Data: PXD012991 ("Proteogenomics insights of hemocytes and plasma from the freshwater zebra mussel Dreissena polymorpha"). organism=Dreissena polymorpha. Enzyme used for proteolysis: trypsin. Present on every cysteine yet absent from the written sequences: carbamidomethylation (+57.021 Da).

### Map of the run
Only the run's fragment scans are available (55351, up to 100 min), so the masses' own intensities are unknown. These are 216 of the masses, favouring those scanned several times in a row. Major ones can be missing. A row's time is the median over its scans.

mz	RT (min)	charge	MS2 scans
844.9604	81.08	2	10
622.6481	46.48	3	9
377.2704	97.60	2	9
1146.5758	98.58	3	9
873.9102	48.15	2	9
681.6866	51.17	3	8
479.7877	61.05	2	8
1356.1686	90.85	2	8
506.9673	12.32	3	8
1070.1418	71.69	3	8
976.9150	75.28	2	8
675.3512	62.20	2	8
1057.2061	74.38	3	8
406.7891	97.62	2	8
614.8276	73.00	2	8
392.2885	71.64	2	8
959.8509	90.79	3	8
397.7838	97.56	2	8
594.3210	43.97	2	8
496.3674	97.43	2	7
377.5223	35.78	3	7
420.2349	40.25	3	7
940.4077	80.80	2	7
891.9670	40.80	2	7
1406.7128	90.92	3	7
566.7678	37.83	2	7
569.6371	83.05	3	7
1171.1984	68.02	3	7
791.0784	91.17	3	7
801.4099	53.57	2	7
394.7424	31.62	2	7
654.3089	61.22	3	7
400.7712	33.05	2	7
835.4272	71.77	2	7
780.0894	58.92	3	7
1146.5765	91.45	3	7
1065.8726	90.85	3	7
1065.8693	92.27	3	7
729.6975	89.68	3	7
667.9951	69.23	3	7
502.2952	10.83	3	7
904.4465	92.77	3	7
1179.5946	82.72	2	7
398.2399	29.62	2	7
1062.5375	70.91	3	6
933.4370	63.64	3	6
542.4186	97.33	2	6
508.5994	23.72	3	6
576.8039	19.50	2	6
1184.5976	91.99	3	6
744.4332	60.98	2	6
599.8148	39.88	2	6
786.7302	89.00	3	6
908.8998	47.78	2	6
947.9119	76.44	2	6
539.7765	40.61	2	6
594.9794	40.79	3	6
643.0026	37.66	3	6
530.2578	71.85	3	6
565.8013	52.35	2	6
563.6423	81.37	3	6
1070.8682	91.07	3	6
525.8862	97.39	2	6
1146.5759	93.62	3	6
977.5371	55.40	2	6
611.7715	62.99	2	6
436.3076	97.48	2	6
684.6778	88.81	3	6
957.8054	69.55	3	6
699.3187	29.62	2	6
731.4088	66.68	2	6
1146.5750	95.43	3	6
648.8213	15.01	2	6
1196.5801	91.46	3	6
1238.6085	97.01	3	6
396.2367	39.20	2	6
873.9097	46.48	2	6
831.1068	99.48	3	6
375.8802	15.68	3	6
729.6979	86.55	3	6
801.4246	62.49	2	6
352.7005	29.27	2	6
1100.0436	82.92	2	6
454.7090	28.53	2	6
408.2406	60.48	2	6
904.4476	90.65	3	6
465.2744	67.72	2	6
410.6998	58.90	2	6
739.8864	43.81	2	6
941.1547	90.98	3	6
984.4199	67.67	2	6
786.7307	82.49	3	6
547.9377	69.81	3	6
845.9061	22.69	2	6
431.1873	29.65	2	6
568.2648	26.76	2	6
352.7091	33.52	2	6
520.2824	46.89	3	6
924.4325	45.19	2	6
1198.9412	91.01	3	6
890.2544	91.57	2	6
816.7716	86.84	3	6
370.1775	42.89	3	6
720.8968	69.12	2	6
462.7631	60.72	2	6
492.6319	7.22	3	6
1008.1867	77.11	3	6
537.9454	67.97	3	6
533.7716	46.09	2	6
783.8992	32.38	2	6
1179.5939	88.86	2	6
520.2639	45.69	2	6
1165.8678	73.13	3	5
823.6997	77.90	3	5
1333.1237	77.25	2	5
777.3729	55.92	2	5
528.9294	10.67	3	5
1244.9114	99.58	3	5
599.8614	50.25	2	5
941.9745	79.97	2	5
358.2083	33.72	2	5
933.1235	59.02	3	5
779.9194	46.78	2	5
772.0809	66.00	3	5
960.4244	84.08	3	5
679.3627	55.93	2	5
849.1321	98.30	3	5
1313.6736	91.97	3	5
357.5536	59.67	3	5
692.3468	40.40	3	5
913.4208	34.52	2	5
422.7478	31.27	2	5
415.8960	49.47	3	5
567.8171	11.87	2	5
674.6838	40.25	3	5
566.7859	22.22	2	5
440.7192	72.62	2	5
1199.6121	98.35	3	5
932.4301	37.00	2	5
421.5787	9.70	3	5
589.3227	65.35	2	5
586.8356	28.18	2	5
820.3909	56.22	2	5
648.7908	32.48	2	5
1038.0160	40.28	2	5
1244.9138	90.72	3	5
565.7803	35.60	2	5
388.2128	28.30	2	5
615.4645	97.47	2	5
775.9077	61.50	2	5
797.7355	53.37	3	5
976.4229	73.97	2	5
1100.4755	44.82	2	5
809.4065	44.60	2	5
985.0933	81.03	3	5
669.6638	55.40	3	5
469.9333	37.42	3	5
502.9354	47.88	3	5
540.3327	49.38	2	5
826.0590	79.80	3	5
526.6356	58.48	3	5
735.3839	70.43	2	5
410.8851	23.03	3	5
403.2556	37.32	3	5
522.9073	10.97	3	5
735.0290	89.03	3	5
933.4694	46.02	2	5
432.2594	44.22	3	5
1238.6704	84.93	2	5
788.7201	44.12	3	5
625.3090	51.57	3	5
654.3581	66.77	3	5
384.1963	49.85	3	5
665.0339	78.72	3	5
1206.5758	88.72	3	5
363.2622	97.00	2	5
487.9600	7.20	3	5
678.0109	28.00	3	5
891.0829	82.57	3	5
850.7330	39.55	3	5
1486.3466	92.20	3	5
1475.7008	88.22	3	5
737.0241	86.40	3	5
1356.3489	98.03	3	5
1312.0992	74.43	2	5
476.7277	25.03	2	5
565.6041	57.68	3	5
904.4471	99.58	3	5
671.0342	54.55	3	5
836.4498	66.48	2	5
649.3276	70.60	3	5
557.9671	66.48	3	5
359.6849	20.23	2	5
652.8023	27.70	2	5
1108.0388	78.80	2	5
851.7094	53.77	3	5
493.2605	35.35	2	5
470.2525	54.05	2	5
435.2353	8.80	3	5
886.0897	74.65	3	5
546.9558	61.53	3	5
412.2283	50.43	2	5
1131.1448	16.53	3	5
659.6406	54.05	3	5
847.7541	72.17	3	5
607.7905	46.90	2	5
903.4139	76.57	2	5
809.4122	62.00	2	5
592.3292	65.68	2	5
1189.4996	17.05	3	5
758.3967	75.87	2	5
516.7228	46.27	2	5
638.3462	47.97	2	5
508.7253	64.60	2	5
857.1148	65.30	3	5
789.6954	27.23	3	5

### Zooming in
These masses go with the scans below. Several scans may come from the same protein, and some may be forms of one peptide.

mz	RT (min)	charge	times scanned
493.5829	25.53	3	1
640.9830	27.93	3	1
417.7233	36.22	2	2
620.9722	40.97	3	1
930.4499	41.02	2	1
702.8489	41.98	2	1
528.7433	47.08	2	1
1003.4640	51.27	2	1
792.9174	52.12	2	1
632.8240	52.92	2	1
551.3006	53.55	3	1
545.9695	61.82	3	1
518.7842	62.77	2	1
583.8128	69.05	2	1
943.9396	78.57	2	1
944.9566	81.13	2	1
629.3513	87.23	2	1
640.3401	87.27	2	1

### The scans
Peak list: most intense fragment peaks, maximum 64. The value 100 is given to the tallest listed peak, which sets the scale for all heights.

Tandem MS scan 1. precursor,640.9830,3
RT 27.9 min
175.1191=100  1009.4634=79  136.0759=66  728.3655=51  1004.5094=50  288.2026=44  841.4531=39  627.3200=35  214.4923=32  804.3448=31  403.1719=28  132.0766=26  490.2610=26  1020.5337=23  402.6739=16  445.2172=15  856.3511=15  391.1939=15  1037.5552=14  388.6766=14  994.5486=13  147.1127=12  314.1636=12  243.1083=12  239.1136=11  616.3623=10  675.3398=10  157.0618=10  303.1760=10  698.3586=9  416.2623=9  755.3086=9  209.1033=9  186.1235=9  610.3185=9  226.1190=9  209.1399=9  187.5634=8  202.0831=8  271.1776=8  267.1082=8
Candidates:
1. SNQHEAHLYLTHVTDR (0.99)
Fragment assignments:
- Y immonium, 136.08
- y1, 175.12
- b2, 202.08
- int(AH), 209.10
- int(TH), 239.11
- int(NQ), 243.11
- int(HE), 267.11
- y5 2+, 314.16
- y3, 391.19
- b7 2+, 402.67
- y4, 490.26
- y5, 627.32
- y6, 728.37
- b7, 804.34
- y7, 841.45
- y8, 1004.51

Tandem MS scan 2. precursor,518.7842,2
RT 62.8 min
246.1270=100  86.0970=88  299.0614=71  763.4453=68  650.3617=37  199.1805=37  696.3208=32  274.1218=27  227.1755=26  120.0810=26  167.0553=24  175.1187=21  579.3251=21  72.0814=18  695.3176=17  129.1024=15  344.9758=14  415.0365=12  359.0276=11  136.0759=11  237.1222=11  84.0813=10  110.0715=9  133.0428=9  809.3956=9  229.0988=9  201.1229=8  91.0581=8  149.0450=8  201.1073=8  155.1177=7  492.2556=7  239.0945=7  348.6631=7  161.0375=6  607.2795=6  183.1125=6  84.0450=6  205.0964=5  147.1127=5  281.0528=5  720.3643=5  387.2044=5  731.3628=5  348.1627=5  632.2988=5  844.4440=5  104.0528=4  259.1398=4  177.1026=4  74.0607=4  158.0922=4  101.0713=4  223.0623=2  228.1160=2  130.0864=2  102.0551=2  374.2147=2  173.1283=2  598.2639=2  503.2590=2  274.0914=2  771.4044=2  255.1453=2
Candidates:
1. CILAGFVTR (0.99)
Fragment assignments:
- V immonium, 72.08
- T immonium, 74.06
- L/I immonium, 86.10
- F immonium, 120.08
- a1, 133.04
- y1-NH3, 158.09
- int(VT-CO), 173.13
- y1, 175.12
- int(GF-CO), 177.10
- int(VT-H2O), 183.11
- int(IL-CO), 199.18
- int(VT), 201.12
- int(GF), 205.10
- int(IL), 227.18
- a2, 246.13
- y2-NH3, 259.14
- b2, 274.12
- b3, 387.20
- y5, 579.33
- y6, 650.36
- y7, 763.45
- b8-H2O, 844.44

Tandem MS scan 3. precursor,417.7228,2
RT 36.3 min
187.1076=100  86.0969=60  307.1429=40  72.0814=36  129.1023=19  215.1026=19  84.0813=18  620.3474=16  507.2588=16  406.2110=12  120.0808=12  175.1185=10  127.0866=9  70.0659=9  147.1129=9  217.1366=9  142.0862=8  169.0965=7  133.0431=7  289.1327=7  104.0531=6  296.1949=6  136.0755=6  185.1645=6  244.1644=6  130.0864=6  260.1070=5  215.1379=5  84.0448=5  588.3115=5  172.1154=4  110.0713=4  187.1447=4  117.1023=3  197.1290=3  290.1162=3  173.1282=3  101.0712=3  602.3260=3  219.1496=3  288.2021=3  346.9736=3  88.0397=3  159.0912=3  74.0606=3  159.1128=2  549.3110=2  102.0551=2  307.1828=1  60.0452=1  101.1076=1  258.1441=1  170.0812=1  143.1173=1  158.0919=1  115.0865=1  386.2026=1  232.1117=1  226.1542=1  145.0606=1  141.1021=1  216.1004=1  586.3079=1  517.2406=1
Candidates:
1. DVLTVCK (0.90)
Fragment assignments:
- V immonium, 72.08
- T immonium, 74.06
- K-NH3 immonium, 84.08
- L/I immonium, 86.10
- a1, 88.04
- K immonium, 101.11
- y1-H2O, 129.10
- y1-NH3, 130.09
- C(cam) immonium, 133.04
- y1, 147.11
- a2, 187.11
- int(LT-CO), 187.14
- int(LT-H2O), 197.13
- b2, 215.10
- int(LT), 215.14
- int(VC-CO), 232.11
- int(VC), 260.11
- y2-H2O, 289.13
- y2-NH3, 290.12
- y2, 307.14
- y3, 406.21
- y4, 507.26
- y5, 620.35

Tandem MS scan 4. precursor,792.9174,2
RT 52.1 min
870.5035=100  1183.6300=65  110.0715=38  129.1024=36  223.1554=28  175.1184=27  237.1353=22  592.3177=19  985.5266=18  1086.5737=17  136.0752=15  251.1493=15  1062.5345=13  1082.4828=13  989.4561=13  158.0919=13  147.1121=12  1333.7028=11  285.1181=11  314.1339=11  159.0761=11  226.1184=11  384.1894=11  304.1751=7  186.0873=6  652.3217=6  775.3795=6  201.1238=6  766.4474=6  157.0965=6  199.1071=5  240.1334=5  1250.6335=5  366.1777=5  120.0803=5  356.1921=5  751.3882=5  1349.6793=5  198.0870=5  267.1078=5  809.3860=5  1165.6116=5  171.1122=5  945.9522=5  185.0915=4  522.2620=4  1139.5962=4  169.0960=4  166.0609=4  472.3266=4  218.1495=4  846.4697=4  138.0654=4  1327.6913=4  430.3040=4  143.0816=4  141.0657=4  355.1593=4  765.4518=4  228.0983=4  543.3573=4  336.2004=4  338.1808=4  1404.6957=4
Candidates:
1. VGTGSPTDPTEAALIR (0.99)
Fragment assignments:
- a2, 129.10
- int(GT-H2O), 141.07
- int(AA), 143.08
- b2, 157.10
- y1-NH3, 158.09
- int(GT), 159.08
- int(PT-CO), 171.11
- y1, 175.12
- int(SP), 185.09
- int(PT), 199.11
- b3-H2O, 240.13
- int(PTD), 314.13
- b5-H2O, 384.19
- y4, 472.33
- y5, 543.36
- y11 2+, 592.32
- y8, 870.50
- y9, 985.53
- y10, 1086.57
- y11-H2O, 1165.61
- y11, 1183.63
- y13, 1327.69

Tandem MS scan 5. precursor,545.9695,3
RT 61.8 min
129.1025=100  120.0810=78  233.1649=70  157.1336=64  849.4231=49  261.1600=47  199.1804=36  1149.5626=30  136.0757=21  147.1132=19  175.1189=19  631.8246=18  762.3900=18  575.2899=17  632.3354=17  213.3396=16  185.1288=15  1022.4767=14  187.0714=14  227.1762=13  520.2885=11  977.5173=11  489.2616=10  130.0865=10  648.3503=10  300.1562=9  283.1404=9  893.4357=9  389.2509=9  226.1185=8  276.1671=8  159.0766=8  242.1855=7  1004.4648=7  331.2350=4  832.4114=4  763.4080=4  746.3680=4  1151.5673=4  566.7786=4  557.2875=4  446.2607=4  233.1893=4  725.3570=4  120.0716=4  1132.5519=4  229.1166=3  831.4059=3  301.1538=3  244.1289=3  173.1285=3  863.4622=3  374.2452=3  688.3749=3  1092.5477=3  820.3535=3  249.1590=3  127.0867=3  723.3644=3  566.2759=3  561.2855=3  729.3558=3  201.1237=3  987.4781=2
Candidates:
1. LFLIGDKSNQMLTR (0.99)
Fragment assignments:
- F immonium, 120.08
- y1, 175.12
- int(LI-CO), 199.18
- int(LI), 227.18
- a2, 233.16
- int(DK), 244.13
- b2, 261.16
- y2, 276.17
- b3, 374.25
- y3, 389.25
- y8 2+, 489.26
- y4, 520.29
- y10-H2O 2+, 566.28
- y10-NH3 2+, 566.78
- y10 2+, 575.29
- y11 2+, 631.82
- y5, 648.35
- y12 2+, 688.37
- y6, 762.39
- y7-H2O, 831.41
- y7-NH3, 832.41
- y7, 849.42
- y8, 977.52
- y9, 1092.55
- y10-NH3, 1132.55
- y10, 1149.56
Further peaks fit a co-eluting peptide: ALDALKEFNADDAIK, charge 3, m/z 545.29; its peaks: y1 147.11, b2 185.13, b3 300.16, y3 331.24, y4 446.26, y5 561.29, y7 746.37, y8 893.44, y9 1022.48

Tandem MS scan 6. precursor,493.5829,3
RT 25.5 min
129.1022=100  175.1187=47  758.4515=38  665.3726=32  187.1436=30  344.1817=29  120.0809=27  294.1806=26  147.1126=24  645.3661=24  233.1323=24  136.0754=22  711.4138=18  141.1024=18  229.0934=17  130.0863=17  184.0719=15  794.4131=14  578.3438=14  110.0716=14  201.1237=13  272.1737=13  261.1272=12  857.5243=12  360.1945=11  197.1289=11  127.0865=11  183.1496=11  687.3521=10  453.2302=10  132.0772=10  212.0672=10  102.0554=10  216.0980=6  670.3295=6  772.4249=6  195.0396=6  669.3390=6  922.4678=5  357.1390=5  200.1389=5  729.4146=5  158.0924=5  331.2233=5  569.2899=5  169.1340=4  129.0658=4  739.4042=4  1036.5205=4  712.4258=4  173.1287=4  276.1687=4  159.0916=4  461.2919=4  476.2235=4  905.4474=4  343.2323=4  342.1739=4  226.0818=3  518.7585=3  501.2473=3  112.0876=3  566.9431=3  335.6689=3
Candidates:
1. NNITNQESGAFKR (0.99)
Fragment assignments:
- E immonium, 102.06
- R-NH3 immonium, 112.09
- F immonium, 120.08
- y1-NH3, 158.09
- y1, 175.12
- b2-NH3, 212.07
- int(SGA), 216.10
- b2, 229.09
- b3, 342.17
- y8-NH3 2+, 453.23
- y9 2+, 518.76
- y10 2+, 569.29
- y5, 578.34
- y6, 665.37
- y7, 794.41
- y8-NH3, 905.45
- y8, 922.47
- y9, 1036.52

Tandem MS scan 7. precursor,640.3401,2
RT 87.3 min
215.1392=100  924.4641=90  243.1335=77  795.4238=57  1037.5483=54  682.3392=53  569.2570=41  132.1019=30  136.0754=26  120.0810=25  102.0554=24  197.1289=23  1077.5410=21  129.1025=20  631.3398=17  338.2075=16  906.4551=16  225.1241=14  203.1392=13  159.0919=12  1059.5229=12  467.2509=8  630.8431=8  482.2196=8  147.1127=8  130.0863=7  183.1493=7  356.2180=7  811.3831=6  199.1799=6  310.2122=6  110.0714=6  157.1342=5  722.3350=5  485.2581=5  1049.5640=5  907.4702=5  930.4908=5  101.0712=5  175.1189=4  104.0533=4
Candidates:
1. ELIEIISGAEAL with a sodium ion in place of a proton (+21.982 Da); the site is not settled (0.90)
Fragment assignments:
- a1, 102.06
- y1, 132.10
- y2, 203.14
- a2, 215.14
- b2-H2O, 225.12
- b2, 243.13
- b3-H2O, 338.21
- b3, 356.22
- b4-H2O, 467.25
- y5, 482.22
- b4, 485.26
- y6, 569.26
- p-H2O 2+, 631.34
- y7, 682.34
- y8, 795.42
- y9-H2O, 906.46
- y9, 924.46
- y10, 1037.55
- b10-H2O, 1059.52
- b10, 1077.54

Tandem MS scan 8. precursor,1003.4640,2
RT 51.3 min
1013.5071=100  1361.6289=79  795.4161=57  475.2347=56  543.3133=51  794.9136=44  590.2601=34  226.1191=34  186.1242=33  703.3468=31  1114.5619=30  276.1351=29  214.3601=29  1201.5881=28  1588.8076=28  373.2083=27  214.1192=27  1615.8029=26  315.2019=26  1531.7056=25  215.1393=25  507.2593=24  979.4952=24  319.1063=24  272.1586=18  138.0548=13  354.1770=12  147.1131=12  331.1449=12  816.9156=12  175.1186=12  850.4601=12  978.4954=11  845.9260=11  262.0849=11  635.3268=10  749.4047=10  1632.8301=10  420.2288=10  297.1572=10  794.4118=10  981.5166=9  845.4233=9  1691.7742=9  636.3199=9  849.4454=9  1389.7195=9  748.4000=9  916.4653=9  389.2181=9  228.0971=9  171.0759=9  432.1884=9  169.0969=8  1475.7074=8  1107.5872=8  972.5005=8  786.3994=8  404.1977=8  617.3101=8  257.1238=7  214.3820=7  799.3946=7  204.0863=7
Candidates:
1. NVTCGICSTPNVIDCPAK (0.99)
Fragment assignments:
- y1, 147.11
- int(PA), 169.10
- a2, 186.12
- b2, 214.12
- int(TC), 262.08
- b3-H2O, 297.16
- y3, 315.20
- int(TCG), 319.11
- int(CGI), 331.14
- y4, 475.23
- y9 2+, 507.26
- y5, 590.26
- y6, 703.35
- y8, 916.47
- y9, 1013.51
- y10, 1114.56
- y11, 1201.59
- y12, 1361.63
- b14, 1531.71
- y15, 1691.77

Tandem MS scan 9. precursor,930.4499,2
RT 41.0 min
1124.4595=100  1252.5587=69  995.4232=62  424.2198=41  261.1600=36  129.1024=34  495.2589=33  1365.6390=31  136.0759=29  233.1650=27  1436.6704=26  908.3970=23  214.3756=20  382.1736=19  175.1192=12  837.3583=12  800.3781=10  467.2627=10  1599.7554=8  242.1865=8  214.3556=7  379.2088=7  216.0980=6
Candidates:
1. IFYALKESACSEQSAR (0.99)
Fragment assignments:
- Y immonium, 136.08
- y1, 175.12
- int(QS), 216.10
- a2, 233.17
- int(LK), 242.19
- b2, 261.16
- int(FYA), 382.17
- b3, 424.22
- a4, 467.26
- b4, 495.26
- y14 2+, 800.38
- y7, 837.36
- y8, 908.40
- y9, 995.42
- y10, 1124.46
- y11, 1252.56
- y12, 1365.64
- y13, 1436.67
- y14, 1599.76

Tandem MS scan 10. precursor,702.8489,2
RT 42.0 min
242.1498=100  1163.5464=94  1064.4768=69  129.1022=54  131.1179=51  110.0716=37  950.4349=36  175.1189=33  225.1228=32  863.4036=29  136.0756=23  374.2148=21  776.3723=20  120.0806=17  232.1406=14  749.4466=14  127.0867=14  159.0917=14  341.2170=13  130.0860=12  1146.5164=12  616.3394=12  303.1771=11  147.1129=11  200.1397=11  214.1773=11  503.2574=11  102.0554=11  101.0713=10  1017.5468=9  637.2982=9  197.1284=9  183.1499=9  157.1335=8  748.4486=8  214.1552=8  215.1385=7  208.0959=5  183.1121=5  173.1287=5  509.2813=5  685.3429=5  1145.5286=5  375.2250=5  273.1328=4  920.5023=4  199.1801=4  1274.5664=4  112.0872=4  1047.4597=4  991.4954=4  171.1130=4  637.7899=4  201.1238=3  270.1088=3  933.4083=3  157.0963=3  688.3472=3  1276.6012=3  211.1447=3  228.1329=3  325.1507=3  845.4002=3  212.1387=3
Candidates:
1. IQVNSSCLEAAGR (0.99)
Fragment assignments:
- Q immonium, 101.07
- E immonium, 102.06
- R-NH3 immonium, 112.09
- y1, 175.12
- int(QV-CO), 200.14
- a2, 214.16
- b2-NH3, 225.12
- int(QV), 228.13
- y2, 232.14
- b2, 242.15
- y3, 303.18
- b3, 341.22
- y4, 374.21
- y5, 503.26
- y6, 616.34
- y12-H2O 2+, 637.30
- y12-NH3 2+, 637.79
- y7, 776.37
- y8-H2O, 845.40
- y8, 863.40
- y9-NH3, 933.41
- y9, 950.43
- y10-NH3, 1047.46
- y10, 1064.48
- y11-H2O, 1145.53
- y11-NH3, 1146.52
- y11, 1163.55

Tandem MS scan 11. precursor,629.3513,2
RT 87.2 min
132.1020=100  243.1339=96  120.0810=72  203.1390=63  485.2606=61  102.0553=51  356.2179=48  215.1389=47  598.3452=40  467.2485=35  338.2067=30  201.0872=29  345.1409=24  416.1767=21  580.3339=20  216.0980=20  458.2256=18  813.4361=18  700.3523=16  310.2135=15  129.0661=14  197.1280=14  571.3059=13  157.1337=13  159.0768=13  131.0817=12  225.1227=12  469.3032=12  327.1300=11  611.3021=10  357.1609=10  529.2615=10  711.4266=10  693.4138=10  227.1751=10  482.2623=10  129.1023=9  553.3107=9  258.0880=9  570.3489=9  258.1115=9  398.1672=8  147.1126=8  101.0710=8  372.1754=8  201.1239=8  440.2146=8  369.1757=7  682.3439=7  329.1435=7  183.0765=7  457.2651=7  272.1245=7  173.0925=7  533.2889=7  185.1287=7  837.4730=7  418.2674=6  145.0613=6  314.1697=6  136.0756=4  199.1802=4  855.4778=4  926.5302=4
Relative to scan 7, the neutral mass is about 21.98 Da lighter. Recurring here: scan 7's b2, b3, b4, y1 and y2.
Candidates:
1. ELIEIISGAEAL (0.99)
Fragment assignments:
- int(GA-CO), 101.07
- a1, 102.06
- int(GA), 129.07
- y1, 132.10
- int(SG), 145.06
- int(AE-CO), 173.09
- int(AE-H2O), 183.08
- y2-H2O, 185.13
- int(LI-CO), 199.18
- int(AE), 201.09
- int(IS), 201.12
- y2, 203.14
- a2, 215.14
- int(SGA), 216.10
- b2-H2O, 225.12
- int(LI), 227.18
- b2, 243.13
- int(AEA), 272.12
- y3-H2O, 314.17
- int(GAEA), 329.14
- b3-H2O, 338.21
- int(SGAE), 345.14
- b3, 356.22
- a4, 457.27
- b4-H2O, 467.25
- int(LIEI), 469.30
- b4, 485.26
- y6-H2O, 529.26
- a5, 570.35
- b5-H2O, 580.33
- b5, 598.35
- b6-H2O, 693.41
- b6, 711.43
- b8-H2O, 837.47
- b8, 855.48

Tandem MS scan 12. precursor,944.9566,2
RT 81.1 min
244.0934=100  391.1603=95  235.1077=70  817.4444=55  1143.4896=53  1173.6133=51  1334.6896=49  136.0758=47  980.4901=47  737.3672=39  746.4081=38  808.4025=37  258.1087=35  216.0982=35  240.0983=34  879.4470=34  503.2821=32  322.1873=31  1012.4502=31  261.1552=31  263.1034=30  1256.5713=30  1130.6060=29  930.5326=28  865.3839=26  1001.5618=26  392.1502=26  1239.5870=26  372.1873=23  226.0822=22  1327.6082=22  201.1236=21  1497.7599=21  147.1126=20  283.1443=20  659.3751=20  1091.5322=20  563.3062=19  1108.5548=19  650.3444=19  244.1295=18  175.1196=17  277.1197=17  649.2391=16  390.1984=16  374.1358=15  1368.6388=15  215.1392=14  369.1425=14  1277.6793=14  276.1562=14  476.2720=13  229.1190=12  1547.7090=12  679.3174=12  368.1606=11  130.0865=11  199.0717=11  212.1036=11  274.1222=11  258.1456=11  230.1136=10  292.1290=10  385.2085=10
Candidates:
1. EVLGYAIMFGEGGQDFR (0.90)
Fragment assignments:
- Y immonium, 136.08
- y1, 175.12
- a2, 201.12
- b2, 229.12
- int(GYA), 292.13
- y2, 322.19
- y6, 679.32
- b7, 746.41
- y8, 865.38
- y9, 1012.45
- y10, 1143.49
- y11, 1256.57
- y12, 1327.61
- y14, 1547.71
Further peaks fit a co-eluting peptide: NEFYGFEAIASGVIENK, charge 2, m/z 944.46; its peaks: y1 147.11, b2 244.09, y2 261.16, y3 390.20, b3 391.16, y4 503.28, y6 659.38, y8 817.44, y9 930.53, y10 1001.56, y11 1130.61, y12 1277.68, y13 1334.69, y14 1497.76

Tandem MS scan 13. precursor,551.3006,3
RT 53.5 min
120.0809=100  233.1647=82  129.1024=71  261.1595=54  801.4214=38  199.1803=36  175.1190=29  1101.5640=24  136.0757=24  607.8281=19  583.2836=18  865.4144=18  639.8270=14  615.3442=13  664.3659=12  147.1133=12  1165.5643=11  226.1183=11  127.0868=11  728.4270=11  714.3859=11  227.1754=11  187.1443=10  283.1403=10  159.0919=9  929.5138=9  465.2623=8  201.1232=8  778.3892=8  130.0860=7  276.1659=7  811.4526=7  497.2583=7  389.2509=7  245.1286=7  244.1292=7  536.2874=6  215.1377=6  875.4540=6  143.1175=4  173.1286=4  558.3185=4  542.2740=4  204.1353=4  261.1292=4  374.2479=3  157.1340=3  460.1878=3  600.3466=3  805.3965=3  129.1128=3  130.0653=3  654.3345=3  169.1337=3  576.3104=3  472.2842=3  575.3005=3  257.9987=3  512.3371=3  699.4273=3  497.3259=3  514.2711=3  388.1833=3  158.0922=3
Against scan 5, this peptide measures about 15.99 Da heavier. The peaks in common include that scan's b2, b3, y1, y2 and y3. Shifted by that mass, divided by the ion's charge: scan 5's y4 to 536.29, y6 to 778.39, y7 to 865.41, y8 2+ to 497.26, y10 to 1165.56.
Candidates:
1. LFLIGDKSNQM(+15.99)LTR (0.99)
Fragment assignments:
- F immonium, 120.08
- R immonium, 129.11
- y1-NH3, 158.09
- y1, 175.12
- int(LT-CO), 187.14
- int(LI-CO), 199.18
- int(LT), 215.14
- int(LI), 227.18
- a2, 233.16
- int(DK), 244.13
- int(M(+15.99)L), 261.13
- b2, 261.16
- y2, 276.17
- b3, 374.25
- int(GDKS), 388.18
- y3, 389.25
- y8-CH4SO 2+, 465.26
- y4-CH4SO, 472.28
- y8 2+, 497.26
- y4, 536.29
- y10 2+, 583.28
- y5-CH4SO, 600.35
- y11-CH4SO 2+, 607.83
- y11 2+, 639.83
- y6-CH4SO, 714.39
- y6, 778.39
- y7-CH4SO, 801.42
- y7, 865.41
- y8-CH4SO, 929.51
- y10-CH4SO, 1101.56
- y10, 1165.56

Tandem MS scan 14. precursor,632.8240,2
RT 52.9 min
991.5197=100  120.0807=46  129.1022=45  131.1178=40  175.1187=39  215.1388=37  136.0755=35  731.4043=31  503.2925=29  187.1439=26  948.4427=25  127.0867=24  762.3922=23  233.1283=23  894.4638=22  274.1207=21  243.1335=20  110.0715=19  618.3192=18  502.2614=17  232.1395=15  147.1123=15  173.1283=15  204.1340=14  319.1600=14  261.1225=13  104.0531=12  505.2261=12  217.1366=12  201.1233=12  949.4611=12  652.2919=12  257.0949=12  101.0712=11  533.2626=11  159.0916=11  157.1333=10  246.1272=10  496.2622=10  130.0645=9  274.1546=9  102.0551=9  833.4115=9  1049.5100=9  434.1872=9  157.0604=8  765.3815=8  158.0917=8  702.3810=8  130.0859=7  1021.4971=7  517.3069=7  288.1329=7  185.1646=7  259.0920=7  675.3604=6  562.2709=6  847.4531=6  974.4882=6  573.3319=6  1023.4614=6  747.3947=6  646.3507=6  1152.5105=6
Candidates:
1. ICPYLDTINR (0.99)
Fragment assignments:
- Y immonium, 136.08
- y1-NH3, 158.09
- y1, 175.12
- a2, 246.13
- b2, 274.12
- y8 2+, 496.26
- y4, 503.29
- y5, 618.32
- y6, 731.40
- y7, 894.46
- y8-NH3, 974.49
- y8, 991.52

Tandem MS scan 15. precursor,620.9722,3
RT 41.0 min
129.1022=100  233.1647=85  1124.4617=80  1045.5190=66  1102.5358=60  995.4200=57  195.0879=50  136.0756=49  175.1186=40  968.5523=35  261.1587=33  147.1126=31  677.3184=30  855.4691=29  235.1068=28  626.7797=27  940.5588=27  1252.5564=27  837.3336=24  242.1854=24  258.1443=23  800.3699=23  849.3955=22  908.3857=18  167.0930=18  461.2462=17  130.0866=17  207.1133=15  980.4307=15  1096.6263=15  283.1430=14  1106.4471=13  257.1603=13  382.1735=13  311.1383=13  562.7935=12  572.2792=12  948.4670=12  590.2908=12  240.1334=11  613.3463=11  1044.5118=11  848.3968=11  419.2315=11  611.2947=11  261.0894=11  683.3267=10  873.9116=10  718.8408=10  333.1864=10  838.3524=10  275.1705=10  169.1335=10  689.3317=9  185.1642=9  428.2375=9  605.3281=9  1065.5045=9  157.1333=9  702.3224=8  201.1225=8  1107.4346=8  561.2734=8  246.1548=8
Candidates:
1. IFYALKESACSEQSAR with an M+1 precursor (0.99)
Fragment assignments:
- Y immonium, 136.08
- y1, 175.12
- int(YA-CO), 207.11
- a2, 233.16
- int(YA), 235.11
- int(KE-H2O), 240.13
- int(LK), 242.19
- y2, 246.15
- int(KE), 258.14
- b2, 261.16
- int(FY-CO), 283.14
- int(FY), 311.14
- y3, 333.19
- int(FYA), 382.17
- y4, 461.25
- y5-H2O, 572.28
- y5, 590.29
- y11 2+, 626.78
- y6, 677.32
- y12 2+, 683.33
- y13 2+, 718.84
- y14 2+, 800.37
- y15 2+, 873.91
- y8, 908.39
- y9, 995.42
- y10-H2O, 1106.45
- y10-NH3, 1107.43
- y10, 1124.46
- y11, 1252.56

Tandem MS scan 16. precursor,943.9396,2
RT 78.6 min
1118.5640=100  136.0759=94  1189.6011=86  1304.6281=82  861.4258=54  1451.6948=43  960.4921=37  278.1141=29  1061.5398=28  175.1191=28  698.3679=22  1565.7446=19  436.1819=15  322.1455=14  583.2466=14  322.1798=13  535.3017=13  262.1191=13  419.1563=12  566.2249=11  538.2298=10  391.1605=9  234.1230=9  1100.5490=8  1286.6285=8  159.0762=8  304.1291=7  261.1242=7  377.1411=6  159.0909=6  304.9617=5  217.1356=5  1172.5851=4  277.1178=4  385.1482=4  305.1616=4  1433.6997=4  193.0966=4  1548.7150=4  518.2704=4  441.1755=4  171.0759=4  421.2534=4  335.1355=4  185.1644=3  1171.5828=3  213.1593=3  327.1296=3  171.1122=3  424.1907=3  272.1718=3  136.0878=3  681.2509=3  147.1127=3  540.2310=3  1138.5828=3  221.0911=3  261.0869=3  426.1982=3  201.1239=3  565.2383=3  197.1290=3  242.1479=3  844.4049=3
Candidates:
1. TGYNFDAGTVYYNVFR (0.99)
Fragment assignments:
- Y immonium, 136.08
- b2, 159.08
- y1, 175.12
- int(GY-CO), 193.10
- int(TV), 201.12
- int(GY), 221.09
- int(NF-CO), 234.12
- int(NF), 262.12
- int(YN), 278.11
- b3-H2O, 304.13
- y2-NH3, 305.16
- b3, 322.15
- int(GYN), 335.14
- int(FDAG), 391.16
- b4-NH3, 419.16
- y3, 421.25
- b4, 436.18
- int(YYN), 441.18
- y4-NH3, 518.27
- y4, 535.30
- b5-H2O, 565.24
- b5-NH3, 566.22
- b5, 583.25
- b6-NH3, 681.25
- y5, 698.37
- y6-NH3, 844.40
- y6, 861.43
- y7, 960.49
- y8, 1061.54
- y9-H2O, 1100.55
- y9, 1118.56
- y10-H2O, 1171.58
- y10-NH3, 1172.59
- y10, 1189.60
- y11-H2O, 1286.63
- y11, 1304.63
- y12-H2O, 1433.70
- y12, 1451.69
- y13-NH3, 1548.72
- y13, 1565.74

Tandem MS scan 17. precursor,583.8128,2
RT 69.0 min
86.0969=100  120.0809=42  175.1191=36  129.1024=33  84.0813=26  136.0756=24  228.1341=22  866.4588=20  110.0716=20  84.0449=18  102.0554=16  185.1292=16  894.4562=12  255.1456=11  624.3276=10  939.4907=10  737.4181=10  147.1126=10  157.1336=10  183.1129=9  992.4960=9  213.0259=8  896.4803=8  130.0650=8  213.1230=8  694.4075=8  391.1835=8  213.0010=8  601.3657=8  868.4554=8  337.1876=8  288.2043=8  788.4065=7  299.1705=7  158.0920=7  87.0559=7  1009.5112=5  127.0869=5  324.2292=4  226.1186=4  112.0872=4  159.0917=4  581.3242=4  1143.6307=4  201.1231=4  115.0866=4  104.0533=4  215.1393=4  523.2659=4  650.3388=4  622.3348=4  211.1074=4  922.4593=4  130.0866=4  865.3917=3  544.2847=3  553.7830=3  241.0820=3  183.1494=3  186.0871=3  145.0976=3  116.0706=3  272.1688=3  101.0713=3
Candidates: no reliable match

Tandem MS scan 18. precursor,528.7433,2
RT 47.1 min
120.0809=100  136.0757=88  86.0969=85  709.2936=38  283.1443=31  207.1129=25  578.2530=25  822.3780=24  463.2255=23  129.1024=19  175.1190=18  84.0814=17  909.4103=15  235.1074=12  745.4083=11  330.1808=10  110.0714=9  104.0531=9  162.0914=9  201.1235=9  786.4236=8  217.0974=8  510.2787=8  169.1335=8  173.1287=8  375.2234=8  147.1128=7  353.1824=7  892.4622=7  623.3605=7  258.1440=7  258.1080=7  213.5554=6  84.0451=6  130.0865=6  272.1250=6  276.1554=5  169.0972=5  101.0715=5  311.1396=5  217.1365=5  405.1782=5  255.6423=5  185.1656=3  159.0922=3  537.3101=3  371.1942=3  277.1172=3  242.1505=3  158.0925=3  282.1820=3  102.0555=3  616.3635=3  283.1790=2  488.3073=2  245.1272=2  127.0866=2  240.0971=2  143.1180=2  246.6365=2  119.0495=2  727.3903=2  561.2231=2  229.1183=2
Candidates:
1. FSLMDNSSR (0.99)
Fragment assignments:
- L/I immonium, 86.10
- M immonium, 104.05
- F immonium, 120.08
- y1-NH3, 158.09
- int(SL-CO), 173.13
- y1, 175.12
- int(SL), 201.12
- a2, 207.11
- b2-H2O, 217.10
- b2, 235.11
- y2-NH3, 245.13
- b3-H2O, 330.18
- y4, 463.23
- y5-NH3, 561.22
- y5, 578.25
- y6, 709.29
- y7, 822.38
- y8, 909.41
Further peaks fit a co-eluting peptide: YFEQIVEK, charge 2, m/z 528.27; its peaks: y1 147.11, y2 276.16, b2 311.14, y3 375.22, y4 488.31, y5 616.36, y6 745.41

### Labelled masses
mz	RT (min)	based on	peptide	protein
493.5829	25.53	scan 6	NNITNQESGAFKR	Ubiquitin carboxyl-terminal hydrolase 39 (A0A9D4REB1)
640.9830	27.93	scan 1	SNQHEAHLYLTHVTDR	NACHT domain-containing protein (A0A9D4I4D2)
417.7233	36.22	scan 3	DVLTVCK	ATP synthase subunit gamma (A0A9D4N9K0)
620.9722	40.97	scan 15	IFYALKESACSEQSAR with an M+1 precursor	ATP synthase subunit gamma (A0A9D4N9K0)
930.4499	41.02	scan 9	IFYALKESACSEQSAR	ATP synthase subunit gamma (A0A9D4N9K0)
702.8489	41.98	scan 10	IQVNSSCLEAAGR	Proteasome activator Blm10 middle HEAT repeats region domain-containing protein (A0A9D4LFK4)
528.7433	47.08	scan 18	FSLMDNSSR	EF-hand domain-containing protein (A0A9D4R020)
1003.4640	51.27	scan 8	NVTCGICSTPNVIDCPAK	NACHT domain-containing protein (A0A9D4I4D2)
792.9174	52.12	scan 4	VGTGSPTDPTEAALIR	Uncharacterized protein (A0A9D4L8B6)
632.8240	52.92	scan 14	ICPYLDTINR	Ubiquitin carboxyl-terminal hydrolase 39 (A0A9D4REB1)
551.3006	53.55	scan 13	LFLIGDKSNQM(+15.99)LTR	ATP synthase subunit gamma (A0A9D4N9K0)
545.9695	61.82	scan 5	LFLIGDKSNQMLTR	ATP synthase subunit gamma (A0A9D4N9K0)
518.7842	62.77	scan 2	CILAGFVTR	NACHT domain-containing protein (A0A9D4I4D2)
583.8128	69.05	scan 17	no label	-
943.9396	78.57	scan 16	TGYNFDAGTVYYNVFR	ATP synthase subunit gamma (A0A9D4N9K0)
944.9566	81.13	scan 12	EVLGYAIMFGEGGQDFR	Uncharacterized protein (A0A9D4L8B6)
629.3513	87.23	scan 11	ELIEIISGAEAL	ATP synthase subunit gamma (A0A9D4N9K0)
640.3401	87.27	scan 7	ELIEIISGAEAL with a sodium ion in place of a proton (+21.982 Da); the site is not settled	ATP synthase subunit gamma (A0A9D4N9K0)

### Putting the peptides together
- Scans 1, 2 and 8: 3 peptides of NACHT domain-containing protein (DPMN_184236, A0A9D4I4D2). These scans cover residues 19-27, 51-68 and 812-827 of its 1102 residues.
- Scans 3, 5, 7, 9, 11, 13, 15 and 16: 5 peptides of ATP synthase subunit gamma (DPMN_016351, A0A9D4N9K0). These scans cover residues 122-135, 140-146, 168-183, 230-245 and 278-289 of its 289 residues.
- Scans 4 and 12: 2 peptides of Uncharacterized protein (DPMN_095924, A0A9D4L8B6). These scans cover residues 71-86 and 166-182 of its 326 residues.
- Scans 6 and 14: 2 peptides of Ubiquitin carboxyl-terminal hydrolase 39 (DPMN_026451, A0A9D4REB1). These scans cover residues 11-23 and 106-115 of its 617 residues.